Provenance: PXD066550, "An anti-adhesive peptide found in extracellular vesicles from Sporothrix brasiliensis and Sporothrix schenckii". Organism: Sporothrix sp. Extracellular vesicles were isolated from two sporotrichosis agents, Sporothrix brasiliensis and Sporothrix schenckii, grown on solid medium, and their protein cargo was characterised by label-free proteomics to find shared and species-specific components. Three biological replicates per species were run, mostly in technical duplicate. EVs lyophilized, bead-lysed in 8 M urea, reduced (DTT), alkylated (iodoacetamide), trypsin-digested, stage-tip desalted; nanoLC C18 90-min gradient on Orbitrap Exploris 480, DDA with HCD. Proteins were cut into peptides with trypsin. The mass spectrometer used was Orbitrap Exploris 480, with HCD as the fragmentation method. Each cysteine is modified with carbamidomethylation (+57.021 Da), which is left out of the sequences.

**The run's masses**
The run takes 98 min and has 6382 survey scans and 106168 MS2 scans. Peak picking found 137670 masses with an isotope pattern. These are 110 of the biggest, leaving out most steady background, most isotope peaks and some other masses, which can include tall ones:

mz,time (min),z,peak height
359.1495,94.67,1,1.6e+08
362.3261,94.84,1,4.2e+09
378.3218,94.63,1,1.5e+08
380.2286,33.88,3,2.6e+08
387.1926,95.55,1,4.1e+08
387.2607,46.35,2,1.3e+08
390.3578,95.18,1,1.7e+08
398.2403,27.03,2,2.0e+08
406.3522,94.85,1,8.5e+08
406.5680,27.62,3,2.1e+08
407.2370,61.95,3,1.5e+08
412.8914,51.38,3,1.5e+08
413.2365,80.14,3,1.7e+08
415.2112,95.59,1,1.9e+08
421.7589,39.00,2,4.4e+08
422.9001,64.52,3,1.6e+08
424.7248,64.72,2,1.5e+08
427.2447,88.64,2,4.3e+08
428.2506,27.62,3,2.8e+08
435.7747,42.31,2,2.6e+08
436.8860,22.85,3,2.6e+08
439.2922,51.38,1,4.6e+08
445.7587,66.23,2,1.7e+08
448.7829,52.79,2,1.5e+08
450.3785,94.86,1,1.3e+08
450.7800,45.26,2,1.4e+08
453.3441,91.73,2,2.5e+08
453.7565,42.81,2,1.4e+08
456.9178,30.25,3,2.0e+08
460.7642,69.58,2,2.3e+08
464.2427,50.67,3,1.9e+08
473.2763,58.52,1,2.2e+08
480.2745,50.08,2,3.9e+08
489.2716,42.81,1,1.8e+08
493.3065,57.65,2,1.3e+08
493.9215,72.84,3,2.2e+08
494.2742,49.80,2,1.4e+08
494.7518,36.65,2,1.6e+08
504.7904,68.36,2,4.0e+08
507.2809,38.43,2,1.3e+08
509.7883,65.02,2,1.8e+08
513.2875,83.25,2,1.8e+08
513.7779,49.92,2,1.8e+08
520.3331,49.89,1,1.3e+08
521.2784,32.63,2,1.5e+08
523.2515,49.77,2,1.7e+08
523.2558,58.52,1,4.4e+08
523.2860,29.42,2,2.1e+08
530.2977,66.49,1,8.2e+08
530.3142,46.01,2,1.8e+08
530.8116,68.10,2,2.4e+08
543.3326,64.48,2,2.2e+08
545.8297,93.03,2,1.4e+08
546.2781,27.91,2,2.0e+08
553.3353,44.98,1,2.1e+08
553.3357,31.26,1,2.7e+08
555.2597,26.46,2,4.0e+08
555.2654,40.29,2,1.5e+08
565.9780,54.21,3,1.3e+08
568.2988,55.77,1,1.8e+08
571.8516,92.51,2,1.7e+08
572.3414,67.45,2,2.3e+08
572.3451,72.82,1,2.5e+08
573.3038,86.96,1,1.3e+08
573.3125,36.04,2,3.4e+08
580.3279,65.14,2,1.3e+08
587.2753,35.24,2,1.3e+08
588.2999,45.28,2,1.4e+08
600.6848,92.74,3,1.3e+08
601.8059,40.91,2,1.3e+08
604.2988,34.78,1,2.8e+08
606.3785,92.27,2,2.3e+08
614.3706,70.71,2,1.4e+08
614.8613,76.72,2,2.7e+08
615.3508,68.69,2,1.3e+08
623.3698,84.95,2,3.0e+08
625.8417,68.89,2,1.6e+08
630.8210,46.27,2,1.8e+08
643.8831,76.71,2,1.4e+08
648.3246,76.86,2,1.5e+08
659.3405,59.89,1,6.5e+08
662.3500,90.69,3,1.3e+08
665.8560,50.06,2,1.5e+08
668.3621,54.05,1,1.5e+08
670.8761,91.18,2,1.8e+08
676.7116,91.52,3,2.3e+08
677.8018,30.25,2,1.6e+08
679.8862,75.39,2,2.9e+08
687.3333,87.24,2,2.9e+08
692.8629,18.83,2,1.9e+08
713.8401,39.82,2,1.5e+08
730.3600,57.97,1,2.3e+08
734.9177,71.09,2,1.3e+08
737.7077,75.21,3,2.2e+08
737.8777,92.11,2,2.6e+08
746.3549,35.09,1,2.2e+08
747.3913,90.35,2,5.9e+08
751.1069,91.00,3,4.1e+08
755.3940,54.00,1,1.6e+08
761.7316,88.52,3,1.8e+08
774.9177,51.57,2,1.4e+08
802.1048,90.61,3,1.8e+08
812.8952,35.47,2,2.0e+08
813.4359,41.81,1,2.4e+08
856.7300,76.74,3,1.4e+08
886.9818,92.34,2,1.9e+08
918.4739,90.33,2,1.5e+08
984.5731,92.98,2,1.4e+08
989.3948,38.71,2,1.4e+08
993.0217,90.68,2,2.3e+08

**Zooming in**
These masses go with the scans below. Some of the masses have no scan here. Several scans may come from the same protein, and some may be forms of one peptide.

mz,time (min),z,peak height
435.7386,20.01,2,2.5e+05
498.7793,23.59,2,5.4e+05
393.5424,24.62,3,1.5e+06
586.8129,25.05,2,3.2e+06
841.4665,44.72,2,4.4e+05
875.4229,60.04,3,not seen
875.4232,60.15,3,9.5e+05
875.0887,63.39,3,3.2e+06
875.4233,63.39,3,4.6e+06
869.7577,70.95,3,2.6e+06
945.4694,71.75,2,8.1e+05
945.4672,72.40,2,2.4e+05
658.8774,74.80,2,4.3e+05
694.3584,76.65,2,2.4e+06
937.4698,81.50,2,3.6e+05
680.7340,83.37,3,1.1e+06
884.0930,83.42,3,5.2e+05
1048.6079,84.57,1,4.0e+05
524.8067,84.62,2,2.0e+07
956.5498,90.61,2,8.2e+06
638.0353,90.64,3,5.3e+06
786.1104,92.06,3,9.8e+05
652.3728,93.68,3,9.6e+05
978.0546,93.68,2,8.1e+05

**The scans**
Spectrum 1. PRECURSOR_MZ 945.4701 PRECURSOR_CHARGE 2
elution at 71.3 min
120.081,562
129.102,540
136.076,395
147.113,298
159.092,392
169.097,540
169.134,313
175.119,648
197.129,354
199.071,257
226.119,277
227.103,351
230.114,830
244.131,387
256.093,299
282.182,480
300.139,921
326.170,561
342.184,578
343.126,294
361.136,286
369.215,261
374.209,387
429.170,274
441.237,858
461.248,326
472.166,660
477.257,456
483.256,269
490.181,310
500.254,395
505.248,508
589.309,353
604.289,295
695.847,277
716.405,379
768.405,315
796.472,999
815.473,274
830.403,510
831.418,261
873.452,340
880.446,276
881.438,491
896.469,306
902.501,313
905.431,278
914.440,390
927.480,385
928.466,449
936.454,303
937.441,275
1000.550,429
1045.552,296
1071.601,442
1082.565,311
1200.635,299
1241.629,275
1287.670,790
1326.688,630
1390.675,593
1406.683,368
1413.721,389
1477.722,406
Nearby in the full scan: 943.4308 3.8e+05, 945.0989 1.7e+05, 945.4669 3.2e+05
Ranking:
1. MPALSPTM[Oxidation]TAGNIGAWQK (very strong)
Source protein: Acetyltransferase component of pyruvate dehydrogenase complex (LAT1, A0ABP0B9N1, Sporothrix eucalyptigena)
Matched peaks:
- y1-H2O, 129.102
- y1, 147.113
- imm(W), 159.092
- internal TAG, 230.114
- internal PAL, 282.182
- b3, 300.139
- internal PALS, 369.215
- y3, 461.248
- b5, 500.254
- y5, 589.309
- y13++, 695.847
- y16++, 831.418
- y8, 873.452
- y9-NH3, 927.480
- parent-H2O++, 936.454
- y10, 1045.552
- y13-CH4SO, 1326.688
- y13, 1390.675
- y14-CH4SO, 1413.721
- y14, 1477.722

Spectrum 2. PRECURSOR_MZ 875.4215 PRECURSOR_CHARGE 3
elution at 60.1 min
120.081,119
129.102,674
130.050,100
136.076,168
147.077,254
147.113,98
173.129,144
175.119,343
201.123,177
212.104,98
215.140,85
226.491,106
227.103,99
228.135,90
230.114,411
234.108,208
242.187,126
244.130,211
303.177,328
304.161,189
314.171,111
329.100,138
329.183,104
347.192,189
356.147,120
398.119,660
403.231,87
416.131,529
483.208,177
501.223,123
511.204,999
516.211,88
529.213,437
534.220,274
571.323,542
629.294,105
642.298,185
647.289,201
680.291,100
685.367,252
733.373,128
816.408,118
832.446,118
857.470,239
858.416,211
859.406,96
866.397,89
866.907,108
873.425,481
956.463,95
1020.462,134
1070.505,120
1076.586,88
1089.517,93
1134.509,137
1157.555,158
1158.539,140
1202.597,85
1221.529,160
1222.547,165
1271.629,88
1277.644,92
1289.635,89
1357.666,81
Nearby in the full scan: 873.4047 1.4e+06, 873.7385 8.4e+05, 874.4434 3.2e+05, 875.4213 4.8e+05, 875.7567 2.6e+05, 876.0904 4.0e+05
Ranking:
1. LKPEEYQGGSISISNM[Oxidation]GMNPAVER isolated at M+1 (very strong)
Source protein: Acetyltransferase component of pyruvate dehydrogenase complex (LAT1, A0ABP0B9N1, Sporothrix eucalyptigena)
Matched peaks:
- imm(Y), 136.076
- y1, 175.119
- b2, 242.187
- y2, 304.161
- internal PEE, 356.147
- y3, 403.231
- y5, 571.323
- y6, 685.367
- y7, 816.408
- y17-H2O++, 859.406
- b16-H2O++, 866.907
- y8, 873.425
- y9-CH4SO, 956.463
- y9, 1020.462
- y10-CH4SO, 1070.505
- b10, 1089.517
- y10, 1134.509
- b11, 1202.597
- y11, 1221.529
- b12-H2O, 1271.629
- b12, 1289.635

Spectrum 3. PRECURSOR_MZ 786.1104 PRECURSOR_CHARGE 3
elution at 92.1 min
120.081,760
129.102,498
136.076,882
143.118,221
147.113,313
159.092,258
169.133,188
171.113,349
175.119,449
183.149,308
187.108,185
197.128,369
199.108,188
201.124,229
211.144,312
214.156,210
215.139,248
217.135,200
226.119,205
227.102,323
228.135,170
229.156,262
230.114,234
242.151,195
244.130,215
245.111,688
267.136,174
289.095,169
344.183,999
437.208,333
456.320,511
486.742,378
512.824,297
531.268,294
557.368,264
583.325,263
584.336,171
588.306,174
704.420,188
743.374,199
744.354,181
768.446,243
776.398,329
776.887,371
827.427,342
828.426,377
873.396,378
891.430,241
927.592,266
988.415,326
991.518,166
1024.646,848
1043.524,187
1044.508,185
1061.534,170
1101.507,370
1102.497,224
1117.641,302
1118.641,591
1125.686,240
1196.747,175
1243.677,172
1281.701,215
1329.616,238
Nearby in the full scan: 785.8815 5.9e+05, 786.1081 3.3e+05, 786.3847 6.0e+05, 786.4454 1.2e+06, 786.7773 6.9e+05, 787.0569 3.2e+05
Ranking:
1. QFNTVDVSVAVATPSGLITPIVK (strong)
Source protein: a variant or close relative of Acetyltransferase component of pyruvate dehydrogenase complex (LAT1, A0ABP0B9N1, Sporothrix eucalyptigena)
Matched peaks:
- imm(F), 120.081
- y1-H2O, 129.102
- y1, 147.113
- y2-NH3, 229.156
- internal AVA, 242.151
- y4, 456.320
- y10++, 512.824
- y5, 557.368
- y16-NH3++, 768.446
- b8, 891.430
- y9, 927.592
- y10, 1024.646
- b10-H2O, 1043.524
- b10-NH3, 1044.508
- b10, 1061.534
- y11, 1125.686
- y12, 1196.747

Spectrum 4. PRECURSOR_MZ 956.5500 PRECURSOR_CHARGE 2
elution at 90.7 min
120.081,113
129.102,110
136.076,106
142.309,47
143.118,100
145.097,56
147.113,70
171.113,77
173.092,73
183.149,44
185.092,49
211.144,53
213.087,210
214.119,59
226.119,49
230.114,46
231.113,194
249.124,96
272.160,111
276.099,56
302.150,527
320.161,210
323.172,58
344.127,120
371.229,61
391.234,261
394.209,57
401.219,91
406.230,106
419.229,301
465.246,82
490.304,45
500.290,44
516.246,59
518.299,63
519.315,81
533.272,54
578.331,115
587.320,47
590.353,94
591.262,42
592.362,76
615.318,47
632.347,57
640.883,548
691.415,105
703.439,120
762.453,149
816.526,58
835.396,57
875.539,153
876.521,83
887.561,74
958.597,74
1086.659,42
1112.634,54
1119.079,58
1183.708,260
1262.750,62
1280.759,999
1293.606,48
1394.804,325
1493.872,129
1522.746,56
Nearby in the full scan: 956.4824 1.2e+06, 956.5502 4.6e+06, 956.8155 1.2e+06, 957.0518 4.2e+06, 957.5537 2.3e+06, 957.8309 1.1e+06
Ranking:
1. FTAVVNPPQAAILAIGTTK (very strong)
Source protein: Acetyltransferase component of pyruvate dehydrogenase complex (LAT1, A0ABP0B9N1, Sporothrix eucalyptigena)
Matched peaks:
- imm(F), 120.081
- y1-H2O, 129.102
- internal AV-CO, 143.118
- internal TA-CO, 145.097
- y1, 147.113
- internal AV, 171.113
- internal TA, 173.092
- internal VN, 214.119
- internal PQ, 226.119
- b2-H2O, 231.113
- b2, 249.124
- internal TAV, 272.160
- b3-H2O, 302.150
- b3, 320.161
- internal PPQ, 323.172
- internal TAVV, 371.229
- a4, 391.234
- internal PPQA, 394.209
- b4-H2O, 401.219
- y4, 406.230
- b4, 419.229
- internal PPQAA, 465.246
- a5, 490.304
- b5-H2O, 500.290
- b5, 518.299
- y5, 519.315
- internal PPQAAI, 578.331
- y6, 590.353
- y12++, 592.362
- b6-NH3, 615.318
- b6, 632.347
- y13++, 640.883
- y7, 703.439
- y8, 816.526
- y9, 887.561
- y10, 958.597
- y11, 1086.659
- y12, 1183.708
- y13-H2O, 1262.750
- y13, 1280.759
- y14, 1394.804
- y15, 1493.872

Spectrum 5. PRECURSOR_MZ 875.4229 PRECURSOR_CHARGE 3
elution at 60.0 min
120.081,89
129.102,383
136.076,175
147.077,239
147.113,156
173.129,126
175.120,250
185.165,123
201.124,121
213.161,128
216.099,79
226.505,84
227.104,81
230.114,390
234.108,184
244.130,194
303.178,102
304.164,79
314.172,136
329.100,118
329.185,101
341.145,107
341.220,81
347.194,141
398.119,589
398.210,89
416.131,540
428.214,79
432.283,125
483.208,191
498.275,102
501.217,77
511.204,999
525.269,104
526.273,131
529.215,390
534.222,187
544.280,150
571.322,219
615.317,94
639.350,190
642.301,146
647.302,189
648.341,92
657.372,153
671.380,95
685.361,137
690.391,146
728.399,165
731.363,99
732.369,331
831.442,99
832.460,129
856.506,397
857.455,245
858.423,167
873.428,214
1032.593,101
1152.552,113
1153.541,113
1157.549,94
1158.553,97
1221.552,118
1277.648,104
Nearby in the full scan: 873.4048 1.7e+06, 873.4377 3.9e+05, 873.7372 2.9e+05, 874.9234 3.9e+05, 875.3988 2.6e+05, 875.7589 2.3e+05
Ranking:
1. LKPEEYQGGSISISNM[Oxidation]GMNPAVER isolated at M+1 (moderate)
Source protein: Acetyltransferase component of pyruvate dehydrogenase complex (LAT1, A0ABP0B9N1, Sporothrix eucalyptigena), if the peptide is right
Matched peaks:
- imm(Y), 136.076
- y1, 175.120
- y2, 304.164
- y8-H2O++, 428.214
- y5, 571.322
- y6, 685.361
- y8, 873.428
- y11-CH4SO, 1157.549
- y11-CH4SO isotope, 1158.553
- y11, 1221.552

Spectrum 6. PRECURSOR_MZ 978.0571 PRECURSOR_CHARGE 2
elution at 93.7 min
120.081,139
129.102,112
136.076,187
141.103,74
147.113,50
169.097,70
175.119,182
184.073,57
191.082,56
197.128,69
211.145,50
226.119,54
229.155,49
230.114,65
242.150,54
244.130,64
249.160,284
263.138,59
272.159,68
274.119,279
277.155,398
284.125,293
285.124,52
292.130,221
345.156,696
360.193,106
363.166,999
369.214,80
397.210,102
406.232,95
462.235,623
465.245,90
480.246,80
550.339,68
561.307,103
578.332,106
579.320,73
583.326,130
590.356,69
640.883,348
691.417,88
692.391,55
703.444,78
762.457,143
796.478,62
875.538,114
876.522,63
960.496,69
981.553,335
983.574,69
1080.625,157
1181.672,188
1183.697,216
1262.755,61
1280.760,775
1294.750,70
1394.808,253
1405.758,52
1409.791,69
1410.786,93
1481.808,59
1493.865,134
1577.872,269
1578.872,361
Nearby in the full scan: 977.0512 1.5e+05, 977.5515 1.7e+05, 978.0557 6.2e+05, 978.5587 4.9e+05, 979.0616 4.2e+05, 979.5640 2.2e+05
Relative to scan 4, this peptide measures about 43.01 Da heavier. The peaks in common include that scan's y4, y6, y7, y12, y13, y13++, y14 and y15. Moved by the same mass: that scan's b2 to 292.130, b3 to 363.166, b4 to 462.235, b5 to 561.307.
Ranking:
1. [Carbamyl]-FTAVVNPPQAAILAIGTTK (strong)
Source protein: Acetyltransferase component of pyruvate dehydrogenase complex (LAT1, A0ABP0B9N1, Sporothrix eucalyptigena)
Matched peaks:
- imm(F), 120.081
- y1-H2O, 129.102
- y1, 147.113
- b1, 191.082
- internal PQ, 226.119
- internal AIG, 242.150
- internal TAV, 272.159
- b2-H2O, 274.119
- b2, 292.130
- b3-H2O, 345.156
- b3, 363.166
- y4, 406.232
- b4, 462.235
- internal PPQAA, 465.245
- b5, 561.307
- internal PPQAAI, 578.332
- y6, 590.356
- y13++, 640.883
- y7, 703.444
- y12, 1183.697
- y13-H2O, 1262.755
- y13, 1280.760
- y14, 1394.808
- y15, 1493.865

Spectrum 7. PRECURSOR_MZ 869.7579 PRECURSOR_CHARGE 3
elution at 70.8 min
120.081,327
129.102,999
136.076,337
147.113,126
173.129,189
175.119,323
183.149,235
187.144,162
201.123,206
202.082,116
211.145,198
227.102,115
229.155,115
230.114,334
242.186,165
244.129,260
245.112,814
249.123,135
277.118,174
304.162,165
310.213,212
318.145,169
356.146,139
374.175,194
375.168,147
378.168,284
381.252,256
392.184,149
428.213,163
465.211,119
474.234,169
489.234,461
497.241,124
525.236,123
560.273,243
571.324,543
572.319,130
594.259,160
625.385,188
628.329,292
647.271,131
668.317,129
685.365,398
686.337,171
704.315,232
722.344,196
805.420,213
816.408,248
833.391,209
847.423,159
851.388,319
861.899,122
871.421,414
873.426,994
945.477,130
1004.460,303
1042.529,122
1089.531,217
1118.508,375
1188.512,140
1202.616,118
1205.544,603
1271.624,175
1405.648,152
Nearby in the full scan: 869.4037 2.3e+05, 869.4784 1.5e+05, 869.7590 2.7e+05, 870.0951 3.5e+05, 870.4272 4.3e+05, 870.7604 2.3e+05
Ranking:
1. LKPEEYQGGSISISNMGMNPAVER (very strong)
Source protein: Acetyltransferase component of pyruvate dehydrogenase complex (LAT1, A0ABP0B9N1, Sporothrix eucalyptigena)
Matched peaks:
- imm(Y), 136.076
- y1, 175.119
- internal GGS, 202.082
- b2, 242.186
- y2, 304.162
- internal PEE, 356.146
- y8-H2O++, 428.213
- y5, 571.324
- y11-H2O++, 594.259
- internal PEEYQ, 647.271
- y6, 685.365
- y7, 816.408
- b7-NH3, 871.421
- y8, 873.426
- b8, 945.477
- y9, 1004.460
- b10, 1089.531
- y10, 1118.508
- y11-NH3, 1188.512
- b11, 1202.616
- y11, 1205.544
- b12-H2O, 1271.624
- y13, 1405.648

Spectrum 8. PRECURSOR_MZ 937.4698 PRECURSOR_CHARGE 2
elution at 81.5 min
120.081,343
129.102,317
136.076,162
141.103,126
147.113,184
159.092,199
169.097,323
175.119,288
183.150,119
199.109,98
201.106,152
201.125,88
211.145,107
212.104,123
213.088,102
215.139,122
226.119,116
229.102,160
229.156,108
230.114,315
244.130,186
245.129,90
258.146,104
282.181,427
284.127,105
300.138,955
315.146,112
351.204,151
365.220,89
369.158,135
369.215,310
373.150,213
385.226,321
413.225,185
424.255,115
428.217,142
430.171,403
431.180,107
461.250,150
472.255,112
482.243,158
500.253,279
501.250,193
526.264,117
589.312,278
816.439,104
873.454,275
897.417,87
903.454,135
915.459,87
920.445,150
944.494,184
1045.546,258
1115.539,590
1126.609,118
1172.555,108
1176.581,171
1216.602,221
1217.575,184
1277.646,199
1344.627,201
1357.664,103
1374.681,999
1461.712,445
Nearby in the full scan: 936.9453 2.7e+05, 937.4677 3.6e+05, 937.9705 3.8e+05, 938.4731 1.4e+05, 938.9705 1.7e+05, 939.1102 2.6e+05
Against scan 1, this peptide measures about 16.00 Da lighter. Recurring here: that scan's b3, b5, y1, y3, y5, y8 and y10. Shifted by that mass: that scan's y13 to 1374.681, y14 to 1461.712.
Ranking:
1. MPALSPTMTAGNIGAWQK (very strong)
Source protein: Acetyltransferase component of pyruvate dehydrogenase complex (LAT1, A0ABP0B9N1, Sporothrix eucalyptigena)
Matched peaks:
- y1-H2O, 129.102
- internal PA-CO, 141.103
- y1, 147.113
- imm(W), 159.092
- internal PA, 169.097
- internal PT, 199.109
- a2, 201.106
- internal LS, 201.125
- internal TAG-H2O, 212.104
- b2, 229.102
- internal TAG, 230.114
- y2-NH3, 258.146
- internal PAL, 282.181
- b3, 300.138
- internal WQ, 315.146
- internal PALS, 369.215
- a4, 385.226
- b4, 413.225
- y3, 461.250
- a5, 472.255
- b5-H2O, 482.243
- b5, 500.253
- y5, 589.312
- y7, 816.439
- y8, 873.454
- y9, 944.494
- y10, 1045.546
- b12, 1172.555
- y11, 1176.581
- y12, 1277.646
- y13-NH3, 1357.664
- y13, 1374.681
- y14, 1461.712

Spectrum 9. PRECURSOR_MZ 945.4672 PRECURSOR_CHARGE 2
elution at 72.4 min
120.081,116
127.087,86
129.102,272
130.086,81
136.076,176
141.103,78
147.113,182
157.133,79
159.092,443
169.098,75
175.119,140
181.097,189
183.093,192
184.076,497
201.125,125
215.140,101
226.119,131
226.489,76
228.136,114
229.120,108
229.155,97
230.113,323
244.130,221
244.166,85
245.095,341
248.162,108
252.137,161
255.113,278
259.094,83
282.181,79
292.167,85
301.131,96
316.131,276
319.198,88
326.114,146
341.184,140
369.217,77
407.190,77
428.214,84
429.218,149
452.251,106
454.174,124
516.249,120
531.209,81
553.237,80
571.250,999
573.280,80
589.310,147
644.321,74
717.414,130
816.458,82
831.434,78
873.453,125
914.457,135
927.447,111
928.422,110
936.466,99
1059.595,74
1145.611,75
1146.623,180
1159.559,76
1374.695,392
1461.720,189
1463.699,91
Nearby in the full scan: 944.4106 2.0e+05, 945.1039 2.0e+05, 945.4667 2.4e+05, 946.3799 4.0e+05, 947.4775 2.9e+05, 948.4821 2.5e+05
Same precursor as scan 1. A modification may sit on another residue here, which would move the fragments between the two sites. Recurring here: scan 1's y1, y5 and y8.
Ranking:
1. M[Oxidation]PALSPTMTAGNIGAWQK (strong)
Source protein: Acetyltransferase component of pyruvate dehydrogenase complex (LAT1, A0ABP0B9N1, Sporothrix eucalyptigena)
Matched peaks:
- y1-H2O, 129.102
- y1-NH3, 130.086
- y1, 147.113
- imm(W), 159.092
- b2-CH4SO, 181.097
- internal TAG, 230.113
- b2, 245.095
- b3-CH4SO, 252.137
- internal PAL, 282.181
- b3, 316.131
- b4, 429.218
- b5-CH4SO, 452.251
- b5, 516.249
- y5, 589.310
- y8, 873.453
- b9-H2O, 928.422
- parent-H2O++, 936.466
- y11-NH3, 1159.559
- y13, 1374.695
- y14, 1461.720

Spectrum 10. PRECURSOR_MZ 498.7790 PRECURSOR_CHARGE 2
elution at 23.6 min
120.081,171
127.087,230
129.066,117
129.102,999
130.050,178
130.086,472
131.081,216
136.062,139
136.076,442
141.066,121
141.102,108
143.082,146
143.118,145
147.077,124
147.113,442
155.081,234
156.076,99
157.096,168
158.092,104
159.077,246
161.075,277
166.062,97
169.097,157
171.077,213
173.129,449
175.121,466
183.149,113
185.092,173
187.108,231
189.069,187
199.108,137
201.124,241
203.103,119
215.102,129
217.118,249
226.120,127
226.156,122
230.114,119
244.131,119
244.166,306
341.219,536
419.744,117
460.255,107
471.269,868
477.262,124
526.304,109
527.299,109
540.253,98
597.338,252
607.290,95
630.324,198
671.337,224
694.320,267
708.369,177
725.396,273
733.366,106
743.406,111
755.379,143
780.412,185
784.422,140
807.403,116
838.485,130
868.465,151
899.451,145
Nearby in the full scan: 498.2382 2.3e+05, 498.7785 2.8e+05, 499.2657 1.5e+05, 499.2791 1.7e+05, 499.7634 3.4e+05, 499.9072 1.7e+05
Ranking:
1. ASIQAHLEK (very strong)
Source protein: Peptide hydrolase (LAP1, A0ABP0C7J4, Sporothrix eucalyptigena)
Matched peaks:
- y1-H2O, 129.102
- y1-NH3, 130.086
- a2, 131.081
- b2-H2O, 141.066
- y1, 147.113
- b2, 159.077
- a3, 244.166
- y7++, 419.744
- y4, 526.304
- y5, 597.338
- y6-NH3, 708.369
- y6, 725.396
- y7, 838.485

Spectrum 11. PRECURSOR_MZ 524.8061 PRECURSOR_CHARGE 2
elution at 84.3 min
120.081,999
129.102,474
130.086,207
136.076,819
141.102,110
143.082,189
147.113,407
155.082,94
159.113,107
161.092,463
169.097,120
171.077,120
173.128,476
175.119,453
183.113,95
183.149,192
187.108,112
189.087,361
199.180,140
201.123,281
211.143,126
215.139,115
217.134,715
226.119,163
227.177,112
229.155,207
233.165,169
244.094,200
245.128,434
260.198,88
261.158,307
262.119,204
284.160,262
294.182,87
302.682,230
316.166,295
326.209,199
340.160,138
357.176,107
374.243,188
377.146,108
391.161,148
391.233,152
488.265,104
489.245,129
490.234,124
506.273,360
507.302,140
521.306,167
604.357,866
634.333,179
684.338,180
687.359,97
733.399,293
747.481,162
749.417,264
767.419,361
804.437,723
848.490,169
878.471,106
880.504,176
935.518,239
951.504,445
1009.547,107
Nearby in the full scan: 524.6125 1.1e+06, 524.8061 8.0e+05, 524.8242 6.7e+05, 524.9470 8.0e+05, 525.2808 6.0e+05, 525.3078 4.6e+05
Ranking:
1. LSVNDFLIK (very strong)
Source protein: Acetyltransferase component of pyruvate dehydrogenase complex (LAT1, A0ABP0B9N1, Sporothrix eucalyptigena)
Matched peaks:
- imm(F), 120.081
- y1-H2O, 129.102
- y1-NH3, 130.086
- y1, 147.113
- a2, 173.128
- b2-H2O, 183.113
- b2, 201.123
- y2, 260.198
- y6, 749.417
- y7, 848.490
- y8, 935.518

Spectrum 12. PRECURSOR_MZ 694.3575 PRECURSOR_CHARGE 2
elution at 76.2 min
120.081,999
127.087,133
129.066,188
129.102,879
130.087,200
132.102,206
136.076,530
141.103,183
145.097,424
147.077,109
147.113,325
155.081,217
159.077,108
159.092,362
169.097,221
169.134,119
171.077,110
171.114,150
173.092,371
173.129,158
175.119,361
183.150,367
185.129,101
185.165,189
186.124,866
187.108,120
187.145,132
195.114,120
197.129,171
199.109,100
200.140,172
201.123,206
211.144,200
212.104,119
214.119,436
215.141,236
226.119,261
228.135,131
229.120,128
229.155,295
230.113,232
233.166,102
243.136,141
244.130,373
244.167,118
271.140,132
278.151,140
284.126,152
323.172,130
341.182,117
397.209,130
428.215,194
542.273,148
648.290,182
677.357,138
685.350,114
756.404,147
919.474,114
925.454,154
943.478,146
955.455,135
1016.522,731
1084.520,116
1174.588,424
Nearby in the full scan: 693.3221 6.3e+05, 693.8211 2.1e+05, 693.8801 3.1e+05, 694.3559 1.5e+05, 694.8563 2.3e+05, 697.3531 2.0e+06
Ranking:
1. NVGTPYTIYFGR (very strong)
Source protein: mRNA 3' end processing factor (PCF11, A0ABP0BP26, Sporothrix eucalyptigena)
Matched peaks:
- imm(F), 120.081
- imm(Y), 136.076
- y1, 175.119
- a2, 186.124
- b2, 214.119
- b3, 271.140
- y4, 542.273
- parent-H2O++, 685.350
- y6, 756.404
- y7, 919.474
- y8, 1016.522
- y10, 1174.588

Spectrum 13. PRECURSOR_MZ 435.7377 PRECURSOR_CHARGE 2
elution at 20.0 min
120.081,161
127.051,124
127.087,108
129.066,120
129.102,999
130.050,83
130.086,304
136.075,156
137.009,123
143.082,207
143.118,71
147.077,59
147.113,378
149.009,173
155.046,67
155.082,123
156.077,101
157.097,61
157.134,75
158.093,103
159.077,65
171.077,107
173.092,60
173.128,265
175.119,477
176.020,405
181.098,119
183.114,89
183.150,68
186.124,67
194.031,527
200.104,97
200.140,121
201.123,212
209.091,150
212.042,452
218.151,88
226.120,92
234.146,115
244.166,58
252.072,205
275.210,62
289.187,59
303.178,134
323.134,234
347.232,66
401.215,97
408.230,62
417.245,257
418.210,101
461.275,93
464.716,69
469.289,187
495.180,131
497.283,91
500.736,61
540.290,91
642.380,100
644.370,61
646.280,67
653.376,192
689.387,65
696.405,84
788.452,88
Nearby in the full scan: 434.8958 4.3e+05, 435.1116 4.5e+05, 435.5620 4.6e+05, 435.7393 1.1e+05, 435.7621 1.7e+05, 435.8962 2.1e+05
Ranking:
1. EPNIGAAAK (very strong)
Source protein: Acetyltransferase component of pyruvate dehydrogenase complex (LAT1, A0ABP0B9N1, Sporothrix eucalyptigena)
Matched peaks:
- y1-H2O, 129.102
- y1-NH3, 130.086
- y1, 147.113
- y2-H2O, 200.140
- y2-NH3, 201.123
- b2-H2O, 209.091
- y2, 218.151
- y3, 289.187
- b3-H2O, 323.134
- y5, 417.245
- y7, 644.370

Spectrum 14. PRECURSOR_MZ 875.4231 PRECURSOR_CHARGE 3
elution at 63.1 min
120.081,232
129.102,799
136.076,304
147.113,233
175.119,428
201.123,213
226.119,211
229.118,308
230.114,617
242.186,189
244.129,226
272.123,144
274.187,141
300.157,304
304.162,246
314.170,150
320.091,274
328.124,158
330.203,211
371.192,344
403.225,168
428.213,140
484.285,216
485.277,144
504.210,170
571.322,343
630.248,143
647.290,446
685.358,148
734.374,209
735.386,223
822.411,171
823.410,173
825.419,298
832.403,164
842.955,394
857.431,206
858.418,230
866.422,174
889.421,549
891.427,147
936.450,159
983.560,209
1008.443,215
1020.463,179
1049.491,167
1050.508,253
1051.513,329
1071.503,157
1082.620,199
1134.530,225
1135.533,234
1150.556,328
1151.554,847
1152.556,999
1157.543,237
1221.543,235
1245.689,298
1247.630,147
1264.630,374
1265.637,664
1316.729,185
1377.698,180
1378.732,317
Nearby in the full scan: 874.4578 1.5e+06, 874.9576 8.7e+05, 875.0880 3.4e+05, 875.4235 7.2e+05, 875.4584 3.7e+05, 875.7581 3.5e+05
Ranking:
1. LKPEEYQGGSISISNMGM[Oxidation]NPAVER isolated at M+1 (strong)
Source protein: Acetyltransferase component of pyruvate dehydrogenase complex (LAT1, A0ABP0B9N1, Sporothrix eucalyptigena)
Matched peaks:
- imm(Y), 136.076
- y1, 175.119
- b2, 242.186
- internal AVE, 300.157
- y2, 304.162
- y3, 403.225
- y5, 571.322
- y6, 685.358
- y8-CH4SO, 825.419
- y7, 832.403
- y8, 889.421
- y9, 1020.463
- b10-H2O, 1071.503
- b22-H2O++, 1151.554
- y11-CH4SO, 1157.543
- y11, 1221.543

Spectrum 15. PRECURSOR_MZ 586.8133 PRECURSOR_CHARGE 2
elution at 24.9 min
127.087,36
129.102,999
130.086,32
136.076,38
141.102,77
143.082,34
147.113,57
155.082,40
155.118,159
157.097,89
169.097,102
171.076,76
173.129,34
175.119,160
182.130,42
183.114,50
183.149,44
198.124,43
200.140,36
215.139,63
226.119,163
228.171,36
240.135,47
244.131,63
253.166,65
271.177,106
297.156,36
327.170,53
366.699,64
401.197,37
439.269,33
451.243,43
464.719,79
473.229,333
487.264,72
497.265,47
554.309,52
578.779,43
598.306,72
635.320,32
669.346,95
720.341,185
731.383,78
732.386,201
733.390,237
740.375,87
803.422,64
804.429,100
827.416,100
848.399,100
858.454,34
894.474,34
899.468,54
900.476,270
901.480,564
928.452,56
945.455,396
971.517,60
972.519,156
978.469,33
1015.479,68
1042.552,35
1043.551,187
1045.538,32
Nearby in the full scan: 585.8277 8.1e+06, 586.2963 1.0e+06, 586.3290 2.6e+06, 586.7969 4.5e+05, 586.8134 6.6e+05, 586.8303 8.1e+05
Ranking:
1. KVPQANSSWR (moderate)
Source protein: Acetyltransferase component of pyruvate dehydrogenase complex (LAT1, A0ABP0B9N1, Sporothrix eucalyptigena), if the peptide is right
Matched peaks:
- y1, 175.119
- b2, 228.171
- y8-NH3++, 464.719
- y8++, 473.229
- y6, 720.341
- y7, 848.399
- y8, 945.455

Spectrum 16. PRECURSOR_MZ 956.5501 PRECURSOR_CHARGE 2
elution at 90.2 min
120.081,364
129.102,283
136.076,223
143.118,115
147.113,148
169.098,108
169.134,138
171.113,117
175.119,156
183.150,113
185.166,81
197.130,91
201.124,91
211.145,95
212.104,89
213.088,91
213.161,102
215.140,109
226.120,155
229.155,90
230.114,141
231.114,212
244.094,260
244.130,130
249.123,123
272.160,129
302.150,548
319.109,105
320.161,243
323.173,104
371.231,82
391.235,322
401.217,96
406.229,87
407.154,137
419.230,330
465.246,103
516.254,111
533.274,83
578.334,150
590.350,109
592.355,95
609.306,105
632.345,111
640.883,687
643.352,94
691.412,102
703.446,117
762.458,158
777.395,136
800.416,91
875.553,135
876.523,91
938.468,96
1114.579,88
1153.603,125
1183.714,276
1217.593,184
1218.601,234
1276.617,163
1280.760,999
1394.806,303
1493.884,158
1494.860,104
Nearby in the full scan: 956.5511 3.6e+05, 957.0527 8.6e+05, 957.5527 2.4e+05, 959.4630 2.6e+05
The same precursor as scan 4. The peaks in common include that scan's y6, y7, y12, y12++, y13, y13++, y14 and y15.
Ranking:
1. FTAVVNPPQAAILAIGTTK (very strong)
Source protein: Acetyltransferase component of pyruvate dehydrogenase complex (LAT1, A0ABP0B9N1, Sporothrix eucalyptigena)
Matched peaks:
- imm(F), 120.081
- y1-H2O, 129.102
- internal AV-CO, 143.118
- y1, 147.113
- internal AV, 171.113
- internal NP, 212.104
- internal PQ, 226.120
- b2-H2O, 231.114
- b2, 249.123
- internal TAV, 272.160
- b3-H2O, 302.150
- b3, 320.161
- internal PPQ, 323.173
- internal TAVV, 371.231
- a4, 391.235
- b4-H2O, 401.217
- y4, 406.229
- b4, 419.230
- internal PPQAA, 465.246
- internal PPQAAI, 578.334
- y6, 590.350
- y12++, 592.355
- b6, 632.345
- y13++, 640.883
- y7, 703.446
- y12, 1183.714
- y13, 1280.760
- y14, 1394.806
- y15, 1493.884

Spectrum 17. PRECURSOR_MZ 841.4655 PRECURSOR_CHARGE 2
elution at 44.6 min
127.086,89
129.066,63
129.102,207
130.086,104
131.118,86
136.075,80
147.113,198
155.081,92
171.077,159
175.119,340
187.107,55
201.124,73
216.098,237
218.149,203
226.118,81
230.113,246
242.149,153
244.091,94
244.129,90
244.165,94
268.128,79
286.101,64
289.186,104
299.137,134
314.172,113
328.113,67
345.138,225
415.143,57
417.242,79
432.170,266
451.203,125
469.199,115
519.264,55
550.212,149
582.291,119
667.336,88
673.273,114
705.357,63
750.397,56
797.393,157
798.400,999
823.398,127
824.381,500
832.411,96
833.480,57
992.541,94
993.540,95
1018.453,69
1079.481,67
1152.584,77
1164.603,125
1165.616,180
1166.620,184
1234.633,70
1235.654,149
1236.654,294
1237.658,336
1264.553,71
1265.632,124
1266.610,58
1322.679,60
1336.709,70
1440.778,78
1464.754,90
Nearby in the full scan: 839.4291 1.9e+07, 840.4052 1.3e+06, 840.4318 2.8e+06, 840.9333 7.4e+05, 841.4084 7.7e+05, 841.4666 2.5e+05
Ranking: no confident match

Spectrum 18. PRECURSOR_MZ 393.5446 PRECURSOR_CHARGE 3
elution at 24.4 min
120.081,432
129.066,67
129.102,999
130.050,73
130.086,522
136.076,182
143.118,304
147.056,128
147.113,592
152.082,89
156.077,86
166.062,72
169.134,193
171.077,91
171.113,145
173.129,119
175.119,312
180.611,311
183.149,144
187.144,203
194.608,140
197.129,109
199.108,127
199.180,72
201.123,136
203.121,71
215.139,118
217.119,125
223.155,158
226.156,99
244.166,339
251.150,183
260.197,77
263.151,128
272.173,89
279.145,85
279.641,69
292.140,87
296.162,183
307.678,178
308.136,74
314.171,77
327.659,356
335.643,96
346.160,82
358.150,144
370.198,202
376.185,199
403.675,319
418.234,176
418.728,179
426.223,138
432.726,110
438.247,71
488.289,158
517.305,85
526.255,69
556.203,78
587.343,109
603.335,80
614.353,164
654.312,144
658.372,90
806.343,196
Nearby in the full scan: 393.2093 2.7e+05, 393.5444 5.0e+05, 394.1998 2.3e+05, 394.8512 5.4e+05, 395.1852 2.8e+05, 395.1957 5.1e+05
Ranking:
1. HIHSTDDLIK (very strong)
Source protein: Peptide hydrolase (LAP1, A0ABP0C7J4, Sporothrix eucalyptigena)
Matched peaks:
- y1-H2O, 129.102
- y1-NH3, 130.086
- y1, 147.113
- y3++, 187.144
- b3++, 194.608
- a2, 223.155
- b2, 251.150
- y2, 260.197
- b5-H2O++, 279.641
- b6++, 346.160
- b3-H2O, 370.198
- b7++, 403.675
- y5, 603.335
- b7, 806.343

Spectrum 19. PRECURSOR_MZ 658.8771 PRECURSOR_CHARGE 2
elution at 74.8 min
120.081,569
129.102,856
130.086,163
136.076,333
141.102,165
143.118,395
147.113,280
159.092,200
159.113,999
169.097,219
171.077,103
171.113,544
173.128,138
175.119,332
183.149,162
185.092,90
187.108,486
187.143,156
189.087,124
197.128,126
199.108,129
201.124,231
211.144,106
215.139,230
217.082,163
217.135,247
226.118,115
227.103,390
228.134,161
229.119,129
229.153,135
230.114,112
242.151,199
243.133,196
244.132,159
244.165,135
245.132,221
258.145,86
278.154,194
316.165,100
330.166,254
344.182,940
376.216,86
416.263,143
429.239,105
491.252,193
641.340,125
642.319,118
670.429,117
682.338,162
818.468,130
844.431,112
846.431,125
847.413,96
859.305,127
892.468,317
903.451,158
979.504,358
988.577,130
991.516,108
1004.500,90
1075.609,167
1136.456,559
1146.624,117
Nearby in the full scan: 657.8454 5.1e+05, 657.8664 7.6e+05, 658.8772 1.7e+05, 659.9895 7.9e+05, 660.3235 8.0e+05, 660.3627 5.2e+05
Ranking:
1. VAASGLDTILASAK (strong)
Source protein: 3-hydroxy-3-methylglutaryl coenzyme A reductase (HMG1, A0ABP0CB98, Sporothrix eucalyptigena)
Matched peaks:
- y1-H2O, 129.102
- y1-NH3, 130.086
- a2, 143.118
- y1, 147.113
- b2, 171.113
- y2-NH3, 201.124
- b3, 242.151
- y4, 376.216
- y8, 818.468
- y10, 988.577
- y11, 1075.609
- y12, 1146.624

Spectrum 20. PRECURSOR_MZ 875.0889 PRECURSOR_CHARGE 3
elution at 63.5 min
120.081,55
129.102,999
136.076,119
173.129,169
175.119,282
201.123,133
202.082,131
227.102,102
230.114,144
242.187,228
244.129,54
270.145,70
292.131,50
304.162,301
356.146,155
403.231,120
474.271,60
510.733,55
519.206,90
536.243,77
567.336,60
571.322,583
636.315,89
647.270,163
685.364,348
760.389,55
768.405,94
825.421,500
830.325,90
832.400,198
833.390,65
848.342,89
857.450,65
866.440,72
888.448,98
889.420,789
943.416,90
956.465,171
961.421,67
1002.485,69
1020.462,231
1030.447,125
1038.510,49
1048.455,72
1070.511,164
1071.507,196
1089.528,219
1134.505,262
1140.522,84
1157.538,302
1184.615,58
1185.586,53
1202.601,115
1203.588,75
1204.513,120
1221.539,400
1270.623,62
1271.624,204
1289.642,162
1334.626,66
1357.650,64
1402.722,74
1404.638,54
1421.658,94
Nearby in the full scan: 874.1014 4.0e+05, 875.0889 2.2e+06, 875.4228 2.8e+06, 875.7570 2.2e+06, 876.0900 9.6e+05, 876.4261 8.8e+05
Relative to scan 7, the neutral mass is about 15.99 Da heavier. The peaks in common include scan 7's b2, b10, b11, y1, y2, y5 and y6. Moved by the same mass: scan 7's y7 to 832.400, y8 to 889.420, y9 to 1020.462, y10 to 1134.505, y11 to 1221.539.
Ranking:
1. LKPEEYQGGSISISNMGM[Oxidation]NPAVER (very strong)
Source protein: Acetyltransferase component of pyruvate dehydrogenase complex (LAT1, A0ABP0B9N1, Sporothrix eucalyptigena)
Matched peaks:
- imm(Y), 136.076
- internal SI-CO, 173.129
- y1, 175.119
- internal SI, 201.123
- internal SN, 202.082
- internal PE, 227.102
- b2, 242.187
- internal YQ, 292.131
- y2, 304.162
- internal PEE, 356.146
- y3, 403.231
- y4, 474.271
- y9++, 510.733
- internal PEEY, 519.206
- y5, 571.322
- b12-H2O++, 636.315
- internal PEEYQ, 647.270
- y6, 685.364
- b6, 760.389
- y7-CH4SO, 768.405
- y8-CH4SO, 825.421
- y7, 832.400
- b7, 888.448
- y8, 889.420
- y9-CH4SO, 956.465
- b9, 1002.485
- y9, 1020.462
- y10-CH4SO, 1070.511
- b10-H2O, 1071.507
- b10, 1089.528
- y10, 1134.505
- y11-CH4SO, 1157.538
- b11-NH3, 1185.586
- b11, 1202.601
- y11-NH3, 1204.513
- y11, 1221.539
- y12-CH4SO, 1270.623
- b12-H2O, 1271.624
- b12, 1289.642
- y12, 1334.626
- y13-CH4SO, 1357.650
- b13, 1402.722
- y13-NH3, 1404.638
- y13, 1421.658

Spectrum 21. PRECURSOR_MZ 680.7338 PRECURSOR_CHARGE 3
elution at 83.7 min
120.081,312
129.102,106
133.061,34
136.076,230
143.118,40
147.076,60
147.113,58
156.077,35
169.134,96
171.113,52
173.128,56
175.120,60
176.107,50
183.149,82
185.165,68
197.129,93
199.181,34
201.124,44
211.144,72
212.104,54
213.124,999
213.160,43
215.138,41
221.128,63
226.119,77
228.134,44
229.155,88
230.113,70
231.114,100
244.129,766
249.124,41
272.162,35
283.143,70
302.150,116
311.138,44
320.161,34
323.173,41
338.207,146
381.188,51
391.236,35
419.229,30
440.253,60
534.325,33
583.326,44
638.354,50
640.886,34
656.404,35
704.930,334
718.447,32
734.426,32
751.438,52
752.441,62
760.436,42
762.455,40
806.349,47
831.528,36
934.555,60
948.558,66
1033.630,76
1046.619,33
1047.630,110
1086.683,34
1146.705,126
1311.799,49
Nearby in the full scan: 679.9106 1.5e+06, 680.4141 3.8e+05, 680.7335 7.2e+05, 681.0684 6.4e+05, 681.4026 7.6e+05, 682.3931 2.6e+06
Compared with scan 16, the neutral mass is about 128.09 Da heavier. Shared peaks include scan 16's b2, b3, b4 and y1. Moved by the same mass, divided by the ion's charge: that scan's y4 to 534.325 (y5 here), y6 to 718.447 (y7 here), y7 to 831.528 (y8 here), y12 to 1311.799 (y13 here), y12++ to 656.404 (y13++ here).
Ranking:
1. FTAVVNPPQAAILAIGTTKK (very strong)
Source protein: Acetyltransferase component of pyruvate dehydrogenase complex (LAT1, A0ABP0B9N1, Sporothrix eucalyptigena)
Matched peaks:
- imm(F), 120.081
- y1-H2O, 129.102
- y1, 147.113
- a2, 221.128
- b2-H2O, 231.114
- b2, 249.124
- internal TAV, 272.162
- b3-H2O, 302.150
- b3, 320.161
- internal PPQ, 323.173
- a4, 391.236
- b4, 419.229
- y5, 534.325
- y13++, 656.404
- y14++, 704.930
- y7, 718.447
- y8, 831.528
- y11, 1086.683
- y13, 1311.799

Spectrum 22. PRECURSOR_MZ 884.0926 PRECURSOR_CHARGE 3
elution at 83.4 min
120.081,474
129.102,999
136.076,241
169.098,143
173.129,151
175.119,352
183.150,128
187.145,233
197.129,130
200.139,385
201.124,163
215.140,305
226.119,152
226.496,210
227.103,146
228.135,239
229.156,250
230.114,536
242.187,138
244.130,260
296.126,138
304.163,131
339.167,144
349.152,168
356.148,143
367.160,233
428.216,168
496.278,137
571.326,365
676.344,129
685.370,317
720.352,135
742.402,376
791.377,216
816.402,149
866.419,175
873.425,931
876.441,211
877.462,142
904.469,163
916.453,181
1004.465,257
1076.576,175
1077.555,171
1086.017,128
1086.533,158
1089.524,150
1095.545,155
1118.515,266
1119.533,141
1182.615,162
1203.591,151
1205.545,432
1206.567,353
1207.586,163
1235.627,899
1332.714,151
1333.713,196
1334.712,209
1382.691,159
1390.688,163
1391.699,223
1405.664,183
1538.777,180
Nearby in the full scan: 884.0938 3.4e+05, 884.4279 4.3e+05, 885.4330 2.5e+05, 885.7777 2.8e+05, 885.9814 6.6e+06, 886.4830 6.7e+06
Ranking: unknown

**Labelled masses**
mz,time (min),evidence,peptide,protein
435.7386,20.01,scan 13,EPNIGAAAK,LAT1
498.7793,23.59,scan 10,ASIQAHLEK,LAP1
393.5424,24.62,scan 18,HIHSTDDLIK,LAP1
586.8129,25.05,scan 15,KVPQANSSWR (uncertain),"LAT1, if the peptide is right"
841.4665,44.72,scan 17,no label,-
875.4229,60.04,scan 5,LKPEEYQGGSISISNM[Oxidation]GMNPAVER isolated at M+1 (uncertain),"LAT1, if the peptide is right"
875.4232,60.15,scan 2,LKPEEYQGGSISISNM[Oxidation]GMNPAVER isolated at M+1,LAT1
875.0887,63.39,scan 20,LKPEEYQGGSISISNMGM[Oxidation]NPAVER,LAT1
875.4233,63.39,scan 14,LKPEEYQGGSISISNMGM[Oxidation]NPAVER isolated at M+1,LAT1
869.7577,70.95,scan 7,LKPEEYQGGSISISNMGMNPAVER,LAT1
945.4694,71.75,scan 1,MPALSPTM[Oxidation]TAGNIGAWQK,LAT1
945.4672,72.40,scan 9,M[Oxidation]PALSPTMTAGNIGAWQK,LAT1
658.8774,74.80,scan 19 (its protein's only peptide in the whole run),VAASGLDTILASAK,HMG1 (rests on one peptide)
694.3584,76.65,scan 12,NVGTPYTIYFGR,PCF11
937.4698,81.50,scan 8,MPALSPTMTAGNIGAWQK,LAT1
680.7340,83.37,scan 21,FTAVVNPPQAAILAIGTTKK,LAT1
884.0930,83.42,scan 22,no label,-
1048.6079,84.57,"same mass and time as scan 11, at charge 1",LSVNDFLIK,LAT1
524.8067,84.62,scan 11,LSVNDFLIK,LAT1
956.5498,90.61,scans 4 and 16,FTAVVNPPQAAILAIGTTK,LAT1
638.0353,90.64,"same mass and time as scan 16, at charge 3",FTAVVNPPQAAILAIGTTK,LAT1
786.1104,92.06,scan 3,QFNTVDVSVAVATPSGLITPIVK,a variant or close relative of LAT1
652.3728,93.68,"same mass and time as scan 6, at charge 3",[Carbamyl]-FTAVVNPPQAAILAIGTTK,LAT1
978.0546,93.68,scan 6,[Carbamyl]-FTAVVNPPQAAILAIGTTK,LAT1

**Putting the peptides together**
- Scans 1, 2, 3, 4, 6, 7, 8, 9, 11, 13, 14, 16, 20 and 21: 7 peptides of Acetyltransferase component of pyruvate dehydrogenase complex (LAT1, A0ABP0B9N1, Sporothrix eucalyptigena) or of its close relatives. Scans 5 and 15 may belong here too.
- Scans 10 and 18: 2 peptides of Peptide hydrolase (LAP1, A0ABP0C7J4, Sporothrix eucalyptigena). These scans cover residues 111-119 and 354-363 of its 406 residues.